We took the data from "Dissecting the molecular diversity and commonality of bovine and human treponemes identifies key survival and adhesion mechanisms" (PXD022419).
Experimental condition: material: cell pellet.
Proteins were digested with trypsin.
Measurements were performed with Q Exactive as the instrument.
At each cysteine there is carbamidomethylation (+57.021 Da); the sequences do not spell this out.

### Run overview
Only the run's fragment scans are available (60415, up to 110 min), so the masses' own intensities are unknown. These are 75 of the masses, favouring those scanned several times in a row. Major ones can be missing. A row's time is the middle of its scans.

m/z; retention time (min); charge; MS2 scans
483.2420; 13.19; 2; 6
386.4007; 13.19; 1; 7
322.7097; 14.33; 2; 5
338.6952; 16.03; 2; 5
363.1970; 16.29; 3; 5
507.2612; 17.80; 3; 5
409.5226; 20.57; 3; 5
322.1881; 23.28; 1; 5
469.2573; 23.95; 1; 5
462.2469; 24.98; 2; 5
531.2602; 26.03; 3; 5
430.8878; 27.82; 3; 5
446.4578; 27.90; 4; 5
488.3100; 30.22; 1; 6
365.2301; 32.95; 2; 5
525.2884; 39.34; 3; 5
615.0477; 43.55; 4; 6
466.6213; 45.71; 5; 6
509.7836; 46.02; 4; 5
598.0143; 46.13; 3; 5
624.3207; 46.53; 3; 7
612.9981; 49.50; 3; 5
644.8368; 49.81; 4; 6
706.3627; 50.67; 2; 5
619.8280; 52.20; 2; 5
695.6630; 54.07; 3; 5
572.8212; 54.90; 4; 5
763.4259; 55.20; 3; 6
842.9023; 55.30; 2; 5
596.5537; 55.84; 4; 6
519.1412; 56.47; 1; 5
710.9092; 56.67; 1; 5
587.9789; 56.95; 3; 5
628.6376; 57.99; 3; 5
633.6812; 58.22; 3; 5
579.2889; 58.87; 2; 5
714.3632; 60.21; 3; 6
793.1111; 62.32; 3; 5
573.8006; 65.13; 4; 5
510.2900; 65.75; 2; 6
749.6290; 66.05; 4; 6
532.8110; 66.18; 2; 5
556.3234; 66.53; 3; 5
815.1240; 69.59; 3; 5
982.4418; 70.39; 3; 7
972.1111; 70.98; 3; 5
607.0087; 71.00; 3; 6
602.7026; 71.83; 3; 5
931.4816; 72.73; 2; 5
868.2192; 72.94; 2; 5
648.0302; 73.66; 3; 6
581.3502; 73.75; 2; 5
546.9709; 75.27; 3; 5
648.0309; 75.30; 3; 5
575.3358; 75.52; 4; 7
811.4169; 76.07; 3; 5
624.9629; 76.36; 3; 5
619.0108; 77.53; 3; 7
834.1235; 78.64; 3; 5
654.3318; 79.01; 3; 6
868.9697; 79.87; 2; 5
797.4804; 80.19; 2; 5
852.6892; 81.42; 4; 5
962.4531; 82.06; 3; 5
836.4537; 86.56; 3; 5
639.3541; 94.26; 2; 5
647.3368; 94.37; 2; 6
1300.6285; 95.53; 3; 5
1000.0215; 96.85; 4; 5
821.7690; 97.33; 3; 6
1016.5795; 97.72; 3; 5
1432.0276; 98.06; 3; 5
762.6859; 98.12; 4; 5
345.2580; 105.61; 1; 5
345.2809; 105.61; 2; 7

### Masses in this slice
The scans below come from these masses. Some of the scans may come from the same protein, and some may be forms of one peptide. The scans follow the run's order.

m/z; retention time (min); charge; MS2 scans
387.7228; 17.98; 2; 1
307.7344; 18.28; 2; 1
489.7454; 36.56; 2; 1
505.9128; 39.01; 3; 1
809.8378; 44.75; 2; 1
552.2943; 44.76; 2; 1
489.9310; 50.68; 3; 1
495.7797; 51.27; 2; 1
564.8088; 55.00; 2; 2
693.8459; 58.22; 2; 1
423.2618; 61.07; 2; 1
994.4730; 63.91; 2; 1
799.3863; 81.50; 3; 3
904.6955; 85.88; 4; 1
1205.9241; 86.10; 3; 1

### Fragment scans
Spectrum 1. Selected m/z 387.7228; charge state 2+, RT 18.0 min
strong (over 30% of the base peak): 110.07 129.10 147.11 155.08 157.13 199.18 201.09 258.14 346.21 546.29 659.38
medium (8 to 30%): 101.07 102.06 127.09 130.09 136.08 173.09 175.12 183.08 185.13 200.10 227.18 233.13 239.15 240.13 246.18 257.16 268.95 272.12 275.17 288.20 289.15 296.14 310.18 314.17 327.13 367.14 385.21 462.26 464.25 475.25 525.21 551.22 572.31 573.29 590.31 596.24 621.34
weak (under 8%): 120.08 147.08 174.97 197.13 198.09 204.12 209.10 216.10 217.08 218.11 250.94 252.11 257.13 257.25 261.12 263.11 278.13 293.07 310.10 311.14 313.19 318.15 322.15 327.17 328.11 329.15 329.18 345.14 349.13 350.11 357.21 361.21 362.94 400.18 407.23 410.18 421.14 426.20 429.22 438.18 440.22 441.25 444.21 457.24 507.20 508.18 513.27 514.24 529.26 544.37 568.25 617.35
Labelled peaks: 147.11 -> y1 +K, 246.18 -> y2 +V, 462.26 -> y4 +SE, 590.31 -> y5 +Q, 185.13 -> b2 +AI, 313.19 -> b3 +Q, 529.26 -> b5 +SE, 129.10 -> y1-H2O, 130.09 -> y1-NH3, 357.21 -> y3-H2O, 572.31 -> y5-H2O, 573.29 -> y5-NH3, 157.13 -> a2, 101.07 -> immonium Q, 102.06 -> immonium E
Leading candidate: AIQSEVK (highly likely, 85%)
Source protein: Phosphatidylglycerol--prolipoprotein diacylglyceryl transferase (lgt, A0A0B7GR49, Treponema phagedenis)
Probably mixed in: SAHNDAVGPYK (3+), giving 296.14 -> b3, 310.18 -> y2, 407.23 -> y3, 410.18 -> b4, 464.25 -> y4, 525.21 -> b5

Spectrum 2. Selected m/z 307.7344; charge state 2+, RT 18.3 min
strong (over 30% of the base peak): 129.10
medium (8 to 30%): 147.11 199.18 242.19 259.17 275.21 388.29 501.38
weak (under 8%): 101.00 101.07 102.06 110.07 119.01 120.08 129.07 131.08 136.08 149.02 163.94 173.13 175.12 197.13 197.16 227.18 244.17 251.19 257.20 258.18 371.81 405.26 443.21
Labelled peaks: none
Leading candidate: unidentified

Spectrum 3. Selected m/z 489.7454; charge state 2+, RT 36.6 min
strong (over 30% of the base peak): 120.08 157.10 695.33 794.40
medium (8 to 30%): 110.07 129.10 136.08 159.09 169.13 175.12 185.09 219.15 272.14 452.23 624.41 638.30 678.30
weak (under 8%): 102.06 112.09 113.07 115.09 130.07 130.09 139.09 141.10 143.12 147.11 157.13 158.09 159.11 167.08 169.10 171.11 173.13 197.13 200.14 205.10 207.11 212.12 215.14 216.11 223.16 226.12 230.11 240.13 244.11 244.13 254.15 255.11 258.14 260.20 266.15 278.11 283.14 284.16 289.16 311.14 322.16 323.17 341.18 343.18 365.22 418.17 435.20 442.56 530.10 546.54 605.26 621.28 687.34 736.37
Labelled peaks: 175.12 -> y1 +R, 289.16 -> y2 +N, 452.23 -> y3 +Y, 638.30 -> y4 +W, 695.33 -> y5 +G, 794.40 -> y6 +V, 185.09 -> b2 +SP, 284.16 -> b3 +V, 341.18 -> b4 +G, 158.09 -> y1-NH3, 272.14 -> y2-NH3, 435.20 -> y3-NH3, 621.28 -> y4-NH3, 311.14 -> y4-NH3++, 678.30 -> y5-NH3, 167.08 -> b2-H2O, 266.15 -> b3-H2O, 323.17 -> b4-H2O, 157.10 -> a2, 169.13 -> int PV-CO, 197.13 -> int PV, 216.11 -> int GW-CO, 244.11 -> int GW, 254.15 -> int PVG, 278.11 -> int YN, 343.18 -> int VGW, 112.09 -> immonium R-NH3, 136.08 -> immonium Y, 159.09 -> immonium W
Leading candidate: SPVGWYNR (almost certain, 99%)
Source protein: V-type ATPase subunit (FUT82_06445, A0A0B7GVV1, Treponema phagedenis)

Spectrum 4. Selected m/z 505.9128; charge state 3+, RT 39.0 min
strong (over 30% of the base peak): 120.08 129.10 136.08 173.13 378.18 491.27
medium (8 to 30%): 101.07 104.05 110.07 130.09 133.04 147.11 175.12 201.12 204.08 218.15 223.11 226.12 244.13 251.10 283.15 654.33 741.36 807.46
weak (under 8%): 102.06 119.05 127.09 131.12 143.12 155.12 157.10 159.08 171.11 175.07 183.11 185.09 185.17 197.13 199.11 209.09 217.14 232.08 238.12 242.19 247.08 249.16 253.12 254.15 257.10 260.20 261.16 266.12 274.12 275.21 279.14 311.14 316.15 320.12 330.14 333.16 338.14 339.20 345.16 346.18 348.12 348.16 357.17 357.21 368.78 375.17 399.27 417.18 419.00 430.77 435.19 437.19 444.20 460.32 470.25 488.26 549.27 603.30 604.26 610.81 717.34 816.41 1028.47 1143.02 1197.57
Labelled peaks: 147.11 -> y1 +K, 218.15 -> y2 +A, 378.18 -> y3 +C, 491.27 -> y4 +L, 654.33 -> y5 +Y, 741.36 -> y6 +S, 1028.47 -> y9 +TAD, 247.08 -> b2 +MD, 375.17 -> b3 +K, 488.26 -> b4 +I, 129.10 -> y1-H2O, 130.09 -> y1-NH3, 201.12 -> y2-NH3, 470.25 -> b4-H2O, 345.16 -> int LCA, 357.21 -> int DKI, 437.19 -> int YLC, 104.05 -> immonium M, 133.04 -> immonium C(cam), 136.08 -> immonium Y
Leading candidate: MDKITADSYLCAK (almost certain, 99%)
Source protein: V-type ATPase subunit (FUT82_06445, A0A0B7GVV1, Treponema phagedenis)

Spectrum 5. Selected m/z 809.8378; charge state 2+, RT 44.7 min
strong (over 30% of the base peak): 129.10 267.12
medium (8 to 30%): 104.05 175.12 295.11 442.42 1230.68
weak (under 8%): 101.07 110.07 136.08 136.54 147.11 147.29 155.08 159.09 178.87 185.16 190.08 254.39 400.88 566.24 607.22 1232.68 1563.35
Labelled peaks: none
Leading candidate: unassigned

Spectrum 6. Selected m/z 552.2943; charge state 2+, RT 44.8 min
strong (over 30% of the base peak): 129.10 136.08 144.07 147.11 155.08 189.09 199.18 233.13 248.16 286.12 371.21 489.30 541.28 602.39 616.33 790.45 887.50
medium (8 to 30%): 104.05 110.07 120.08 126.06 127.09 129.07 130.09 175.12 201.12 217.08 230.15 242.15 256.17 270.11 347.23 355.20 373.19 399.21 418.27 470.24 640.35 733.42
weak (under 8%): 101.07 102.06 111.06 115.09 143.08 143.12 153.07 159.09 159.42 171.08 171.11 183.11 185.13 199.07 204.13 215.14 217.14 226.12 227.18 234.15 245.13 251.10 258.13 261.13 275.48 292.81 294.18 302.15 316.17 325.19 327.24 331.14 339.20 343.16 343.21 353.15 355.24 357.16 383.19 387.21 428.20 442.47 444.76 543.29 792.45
Labelled peaks: 147.11 -> y1 +K, 248.16 -> y2 +T, 347.23 -> y3 +V, 418.27 -> y4 +A, 489.30 -> y5 +A, 602.39 -> y6 +I, 733.42 -> y7 +M, 790.45 -> y8 +G, 887.50 -> y9 +P, 217.08 -> b2 +DT, 129.10 -> y1-H2O, 130.09 -> y1-NH3, 230.15 -> y2-H2O, 199.07 -> b2-H2O, 353.15 -> b4-H2O, 189.09 -> a2, 242.15 -> int AAV, 256.17 -> int IAA, 286.12 -> int PGM, 302.15 -> int GMI, 316.17 -> int MIA, 355.24 -> int IAAV, 373.19 -> int GMIA, 387.21 -> int MIAA, 399.21 -> int PGMI, 541.28 -> int PGMIAA, 104.05 -> immonium M
Leading candidate: DTPGMIAAVTK (almost certain, 99%)
Source protein: L-serine dehydratase (sdaAB, A0A0B7GT57, Treponema phagedenis)

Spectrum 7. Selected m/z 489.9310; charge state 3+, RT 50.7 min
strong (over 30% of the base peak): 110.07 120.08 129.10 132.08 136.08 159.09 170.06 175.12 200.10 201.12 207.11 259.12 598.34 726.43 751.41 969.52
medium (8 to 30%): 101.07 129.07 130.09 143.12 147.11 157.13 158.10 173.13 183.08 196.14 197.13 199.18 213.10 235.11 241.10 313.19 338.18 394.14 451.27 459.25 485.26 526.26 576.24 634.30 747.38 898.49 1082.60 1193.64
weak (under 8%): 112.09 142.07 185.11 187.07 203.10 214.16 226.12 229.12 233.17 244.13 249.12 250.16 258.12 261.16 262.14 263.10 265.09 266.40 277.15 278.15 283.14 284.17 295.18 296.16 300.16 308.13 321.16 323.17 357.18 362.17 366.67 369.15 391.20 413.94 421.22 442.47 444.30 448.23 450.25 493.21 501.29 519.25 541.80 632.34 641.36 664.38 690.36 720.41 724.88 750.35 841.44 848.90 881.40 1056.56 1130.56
Labelled peaks: 175.12 -> y1 +R, 338.18 -> y2 +Y, 451.27 -> y3 +L, 598.34 -> y4 +F, 726.43 -> y5 +K, 841.44 -> y6 +D, 898.49 -> y7 +G, 969.52 -> y8 +A, 485.26 -> y8++, 1082.60 -> y9 +L, 541.80 -> y9++, 641.36 -> y11++ +AQ, 258.12 -> b2 +WA, 158.10 -> y1-NH3, 321.16 -> y2-NH3, 1193.64 -> y10-NH3, 632.34 -> y11-H2O++, 369.15 -> b3-NH3, 313.19 -> int AQL, 357.18 -> int LAGD, 391.20 -> int DKF, 101.07 -> immonium Q, 112.09 -> immonium R-NH3, 120.08 -> immonium F, 136.08 -> immonium Y, 159.09 -> immonium W
Leading candidate: WAQLAGDKFLYR (almost certain, 99%)
Source protein: V-type ATPase subunit (FUT82_06445, A0A0B7GVV1, Treponema phagedenis)

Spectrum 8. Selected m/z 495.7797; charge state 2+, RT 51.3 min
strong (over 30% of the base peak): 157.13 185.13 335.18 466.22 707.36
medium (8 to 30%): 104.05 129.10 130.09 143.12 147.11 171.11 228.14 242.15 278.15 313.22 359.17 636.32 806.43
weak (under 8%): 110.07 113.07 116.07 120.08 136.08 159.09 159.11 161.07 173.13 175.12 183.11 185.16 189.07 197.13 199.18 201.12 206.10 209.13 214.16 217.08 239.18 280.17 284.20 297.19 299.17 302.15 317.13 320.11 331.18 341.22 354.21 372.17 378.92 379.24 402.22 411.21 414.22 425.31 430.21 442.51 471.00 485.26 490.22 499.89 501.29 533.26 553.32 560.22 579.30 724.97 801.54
Labelled peaks: 147.11 -> y1 +K, 278.15 -> y2 +M, 335.18 -> y3 +G, 466.22 -> y4 +M, 579.30 -> y5 +I, 636.32 -> y6 +G, 707.36 -> y7 +A, 806.43 -> y8 +V, 185.13 -> b2 +AL, 284.20 -> b3 +V, 129.10 -> y1-H2O, 130.09 -> y1-NH3, 157.13 -> a2, 143.12 -> int VA-CO, 161.07 -> int MG-CO, 171.11 -> int VA, 189.07 -> int MG, 228.14 -> int VAG, 242.15 -> int AGI, 302.15 -> int GIM, 320.11 -> int MGM, 341.22 -> int LVAG, 359.17 -> int GIMG, 104.05 -> immonium M
Leading candidate: ALVAGIMGMK (almost certain, 99%)
Source protein: L-serine dehydratase (sdaAB, A0A0B7GT57, Treponema phagedenis)

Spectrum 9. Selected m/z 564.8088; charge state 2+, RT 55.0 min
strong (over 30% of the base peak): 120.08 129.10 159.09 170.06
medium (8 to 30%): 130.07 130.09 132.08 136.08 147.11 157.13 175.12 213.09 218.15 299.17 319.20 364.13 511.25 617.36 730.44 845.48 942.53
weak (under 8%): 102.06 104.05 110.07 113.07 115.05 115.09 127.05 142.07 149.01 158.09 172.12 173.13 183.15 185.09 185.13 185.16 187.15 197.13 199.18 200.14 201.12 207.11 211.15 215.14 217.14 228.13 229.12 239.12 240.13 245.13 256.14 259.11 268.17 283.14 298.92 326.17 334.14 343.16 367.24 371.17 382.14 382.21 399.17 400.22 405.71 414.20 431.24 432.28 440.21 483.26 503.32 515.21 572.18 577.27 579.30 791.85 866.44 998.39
Labelled peaks: 147.11 -> y1 +K, 218.15 -> y2 +A, 319.20 -> y3 +T, 432.28 -> y4 +I, 503.32 -> y5 +A, 617.36 -> y6 +N, 730.44 -> y7 +I, 845.48 -> y8 +D, 942.53 -> y9 +P, 399.17 -> b3 +WPD, 129.10 -> y1-H2O, 130.09 -> y1-NH3, 200.14 -> y2-H2O, 201.12 -> y2-NH3, 256.14 -> a2, 371.17 -> a3, 299.17 -> int INA, 326.17 -> int PDI, 343.16 -> int DIN, 400.22 -> int NAIT, 414.20 -> int DINA, 440.21 -> int PDIN, 511.25 -> int PDINA, 159.09 -> immonium W
Leading candidate: WPDINAITAK (almost certain, 99%)
Source protein: V-type ATPase subunit (FUT82_06445, A0A0B7GVV1, Treponema phagedenis)

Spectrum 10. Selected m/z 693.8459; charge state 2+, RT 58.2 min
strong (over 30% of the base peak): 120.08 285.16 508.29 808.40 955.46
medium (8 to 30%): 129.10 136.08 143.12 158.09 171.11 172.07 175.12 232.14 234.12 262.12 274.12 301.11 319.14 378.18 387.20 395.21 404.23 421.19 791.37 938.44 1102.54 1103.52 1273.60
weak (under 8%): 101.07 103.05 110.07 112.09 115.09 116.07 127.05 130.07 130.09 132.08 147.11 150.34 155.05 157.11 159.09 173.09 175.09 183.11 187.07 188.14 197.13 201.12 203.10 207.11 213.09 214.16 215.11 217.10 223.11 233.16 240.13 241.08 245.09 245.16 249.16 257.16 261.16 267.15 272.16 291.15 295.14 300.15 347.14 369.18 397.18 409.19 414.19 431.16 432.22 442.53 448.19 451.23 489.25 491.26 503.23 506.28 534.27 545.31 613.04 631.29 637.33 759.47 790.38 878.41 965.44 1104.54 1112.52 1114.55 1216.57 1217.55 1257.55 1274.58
Labelled peaks: 175.12 -> y1 +R, 232.14 -> y2 +G, 395.21 -> y3 +Y, 508.29 -> y4 +L, 637.33 -> y5 +E, 808.40 -> y7 +NG, 955.46 -> y8 +F, 1102.54 -> y9 +F, 1216.57 -> y10 +N, 1273.60 -> y11 +G, 171.11 -> b2 +LG, 285.16 -> b3 +N, 432.22 -> b4 +F, 157.11 -> y1-H2O, 158.09 -> y1-NH3, 215.11 -> y2-NH3, 378.18 -> y3-NH3, 491.26 -> y4-NH3, 790.38 -> y7-H2O, 791.37 -> y7-NH3, 938.44 -> y8-NH3, 267.15 -> b3-H2O, 143.12 -> a2, 257.16 -> a3, 172.07 -> int GN, 187.07 -> int GE, 234.12 -> int NF-CO, 262.12 -> int NF, 295.14 -> int FF, 300.15 -> int GEL, 301.11 -> int NGE, 319.14 -> int GNF, 409.19 -> int NFF, 448.19 -> int FNGE, 112.09 -> immonium R-NH3, 120.08 -> immonium F, 136.08 -> immonium Y
Leading candidate: LGNFFNGELYGR (almost certain, 99%)
Source protein: Phosphatidylglycerol--prolipoprotein diacylglyceryl transferase (lgt, A0A0B7GR49, Treponema phagedenis)

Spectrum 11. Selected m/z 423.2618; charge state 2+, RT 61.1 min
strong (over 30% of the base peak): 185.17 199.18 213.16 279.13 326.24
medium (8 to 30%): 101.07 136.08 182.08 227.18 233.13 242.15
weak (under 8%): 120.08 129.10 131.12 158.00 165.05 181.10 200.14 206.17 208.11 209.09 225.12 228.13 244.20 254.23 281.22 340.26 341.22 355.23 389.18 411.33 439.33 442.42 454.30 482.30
Labelled peaks: 182.08 -> y1 +Y, 279.13 -> y2 +P, 213.16 -> b2 +VI, 326.24 -> b3 +L, 439.33 -> b4 +I, 389.18 -> y3-H2O, 185.17 -> a2, 411.33 -> a4, 199.18 -> int IL-CO, 227.18 -> int IL, 242.15 -> int IQ, 340.26 -> int ILI, 355.23 -> int LIQ, 101.07 -> immonium Q, 136.08 -> immonium Y
Leading candidate: VILIQPY (almost certain, 99%)
Source protein: L-serine dehydratase (sdaAB, A0A0B7GT57, Treponema phagedenis)

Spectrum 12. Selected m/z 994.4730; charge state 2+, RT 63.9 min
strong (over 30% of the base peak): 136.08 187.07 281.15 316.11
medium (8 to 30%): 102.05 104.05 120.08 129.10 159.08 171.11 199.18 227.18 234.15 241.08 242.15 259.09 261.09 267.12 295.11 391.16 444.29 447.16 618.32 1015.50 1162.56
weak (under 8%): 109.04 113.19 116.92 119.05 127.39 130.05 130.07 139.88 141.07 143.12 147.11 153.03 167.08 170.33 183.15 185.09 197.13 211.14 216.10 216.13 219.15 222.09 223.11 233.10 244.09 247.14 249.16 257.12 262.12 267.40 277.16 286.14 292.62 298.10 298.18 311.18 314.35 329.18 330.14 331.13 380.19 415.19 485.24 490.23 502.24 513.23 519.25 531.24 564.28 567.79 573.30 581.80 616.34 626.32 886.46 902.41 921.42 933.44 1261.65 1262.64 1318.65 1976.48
Labelled peaks: 281.15 -> y2 +YV, 171.11 -> b2 +LG, 242.15 -> b3 +A, 329.18 -> b4 +S, 531.24 -> b6 +DS, 886.46 -> b9 +LKN, 1015.50 -> b10 +E, 1162.56 -> b11 +F, 581.80 -> b11++, 1261.65 -> b12 +V, 1318.65 -> b13 +G, 311.18 -> b4-H2O, 513.23 -> b6-H2O, 626.32 -> b7-H2O, 143.12 -> a2, 216.10 -> int GAS, 286.14 -> int VGE, 298.10 -> int GEE-H2O, 316.11 -> int GEE, 331.13 -> int GASD, 391.16 -> int NEF, 447.16 -> int GEEM, 490.23 -> int NEFV, 102.05 -> immonium E, 104.05 -> immonium M, 120.08 -> immonium F, 136.08 -> immonium Y
Leading candidate: LGASDSLKNEFVGEEMYV (almost certain, 99%)
Source protein: V-type ATPase subunit (FUT82_06445, A0A0B7GVV1, Treponema phagedenis)

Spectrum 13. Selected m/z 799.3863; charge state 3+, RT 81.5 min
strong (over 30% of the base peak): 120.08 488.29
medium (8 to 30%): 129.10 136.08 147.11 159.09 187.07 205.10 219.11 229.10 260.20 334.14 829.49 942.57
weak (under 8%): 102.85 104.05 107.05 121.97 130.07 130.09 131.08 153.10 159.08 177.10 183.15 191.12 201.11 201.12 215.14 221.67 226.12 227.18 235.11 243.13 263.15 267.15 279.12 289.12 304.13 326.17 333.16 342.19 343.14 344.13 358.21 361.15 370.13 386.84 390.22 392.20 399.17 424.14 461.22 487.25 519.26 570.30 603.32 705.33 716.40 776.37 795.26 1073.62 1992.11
Labelled peaks: 147.11 -> y1 +K, 390.22 -> y3 +GW, 519.26 -> y4 +E, 705.33 -> y5 +W, 776.37 -> y6 +A, 187.07 -> b2 +DA, 334.14 -> b3 +F, 129.10 -> y1-H2O, 130.09 -> y1-NH3, 159.08 -> a2, 191.12 -> int AF-CO, 219.11 -> int AF, 326.17 -> int PLD, 120.08 -> immonium F, 159.09 -> immonium W
Leading candidate: DAFFALDKPLDSWNAWEGWK (highly likely, 90%)
Source protein: V-type ATPase subunit (FUT82_06445, A0A0B7GVV1, Treponema phagedenis)
Probably mixed in: FGSSFMLIIDPMLK (2+), giving 205.10 -> b2, 260.20 -> y2, 488.29 -> y4, 603.32 -> y5, 716.40 -> y6, 829.49 -> y7, 942.57 -> y8

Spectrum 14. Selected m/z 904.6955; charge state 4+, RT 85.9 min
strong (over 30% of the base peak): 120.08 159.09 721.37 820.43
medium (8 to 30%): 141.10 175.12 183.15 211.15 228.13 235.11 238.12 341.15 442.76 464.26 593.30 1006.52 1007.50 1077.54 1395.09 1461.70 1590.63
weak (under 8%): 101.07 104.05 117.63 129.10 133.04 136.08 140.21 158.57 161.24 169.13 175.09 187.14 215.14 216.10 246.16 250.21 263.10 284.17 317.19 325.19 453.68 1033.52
Labelled peaks: 175.12 -> y1 +R, 246.16 -> y2 +A, 317.19 -> y3 +A, 464.26 -> y4 +F, 593.30 -> y5 +E, 721.37 -> y6 +Q, 820.43 -> y7 +V, 1006.52 -> y8 +W, 1077.54 -> y9 +A, 1461.70 -> y13, 215.14 -> b2 +IT, 187.14 -> a2, 183.15 -> int PI-CO, 211.15 -> int PI, 228.13 -> int LN, 325.19 -> int PLN, 101.07 -> immonium Q, 104.05 -> immonium M, 120.08 -> immonium F, 133.04 -> immonium C(cam), 159.09 -> immonium W
Leading candidate: ITDSPIGMIFPHVPLNDCFPASEAWVQEFAAR (highly likely, 90%)
Source protein: Phosphatidylglycerol--prolipoprotein diacylglyceryl transferase (lgt, A0A0B7GR49, Treponema phagedenis)

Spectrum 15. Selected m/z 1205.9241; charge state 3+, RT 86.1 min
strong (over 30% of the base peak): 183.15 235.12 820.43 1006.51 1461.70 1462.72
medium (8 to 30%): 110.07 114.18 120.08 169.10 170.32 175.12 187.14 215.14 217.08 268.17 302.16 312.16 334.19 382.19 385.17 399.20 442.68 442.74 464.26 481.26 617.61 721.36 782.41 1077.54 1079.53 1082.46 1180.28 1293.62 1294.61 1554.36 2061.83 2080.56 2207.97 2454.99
The same neutral mass as scan 14, at another charge and at about the same time. Shared peaks include scan 14's b2, y1, y4, y6, y7, y8, y9 and y13.
Labelled peaks: 175.12 -> y1 +R, 464.26 -> y4 +FAA, 721.36 -> y6 +QE, 820.43 -> y7 +V, 1006.51 -> y8 +W, 1077.54 -> y9 +A, 1293.62 -> y11 +SE, 1461.70 -> y13 +PA, 215.14 -> b2 +IT, 312.16 -> b3-H2O, 187.14 -> a2, 268.17 -> int PIG, 334.19 -> int PHV, 382.19 -> int FPH, 385.17 -> int PASE, 481.26 -> int FPHV, 110.07 -> immonium H, 120.08 -> immonium F, 1462.72 -> y13 M+1
Leading candidate: ITDSPIGMIFPHVPLNDCFPASEAWVQEFAAR (highly likely, 90%)
Source protein: Phosphatidylglycerol--prolipoprotein diacylglyceryl transferase (lgt, A0A0B7GR49, Treponema phagedenis)

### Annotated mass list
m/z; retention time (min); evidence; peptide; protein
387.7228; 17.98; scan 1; AIQSEVK; lgt
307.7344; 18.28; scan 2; no label; -
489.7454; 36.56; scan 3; SPVGWYNR; V-type ATPase subunit (A0A0B7GVV1)
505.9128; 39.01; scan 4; MDKITADSYLCAK; V-type ATPase subunit (A0A0B7GVV1)
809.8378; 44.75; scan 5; no label; -
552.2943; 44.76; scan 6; DTPGMIAAVTK; sdaAB
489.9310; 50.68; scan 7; WAQLAGDKFLYR; V-type ATPase subunit (A0A0B7GVV1)
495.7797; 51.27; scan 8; ALVAGIMGMK; sdaAB
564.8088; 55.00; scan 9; WPDINAITAK; V-type ATPase subunit (A0A0B7GVV1)
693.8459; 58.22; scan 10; LGNFFNGELYGR; lgt
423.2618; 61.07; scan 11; VILIQPY; sdaAB
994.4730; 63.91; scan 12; LGASDSLKNEFVGEEMYV; V-type ATPase subunit (A0A0B7GVV1)
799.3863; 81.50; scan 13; DAFFALDKPLDSWNAWEGWK; V-type ATPase subunit (A0A0B7GVV1)
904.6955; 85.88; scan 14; ITDSPIGMIFPHVPLNDCFPASEAWVQEFAAR; lgt
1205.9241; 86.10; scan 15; ITDSPIGMIFPHVPLNDCFPASEAWVQEFAAR; lgt

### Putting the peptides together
- Scans 1, 10, 14 and 15: 3 peptides of Phosphatidylglycerol--prolipoprotein diacylglyceryl transferase (lgt, A0A0B7GR49, Treponema phagedenis). These scans cover residues 51-57 and 159-202 of its 340 residues.
- Scans 3, 4, 7, 9, 12 and 13: 6 peptides of V-type ATPase subunit (FUT82_06445, A0A0B7GVV1, Treponema phagedenis). These scans cover residues 1-13, 129-146, 232-251, 271-282 and 321-338 of its 338 residues.
- Scans 6, 8 and 11: 3 peptides of L-serine dehydratase (sdaAB, A0A0B7GT57, Treponema phagedenis). These scans cover residues 60-69, 153-163 and 214-220 of its 220 residues.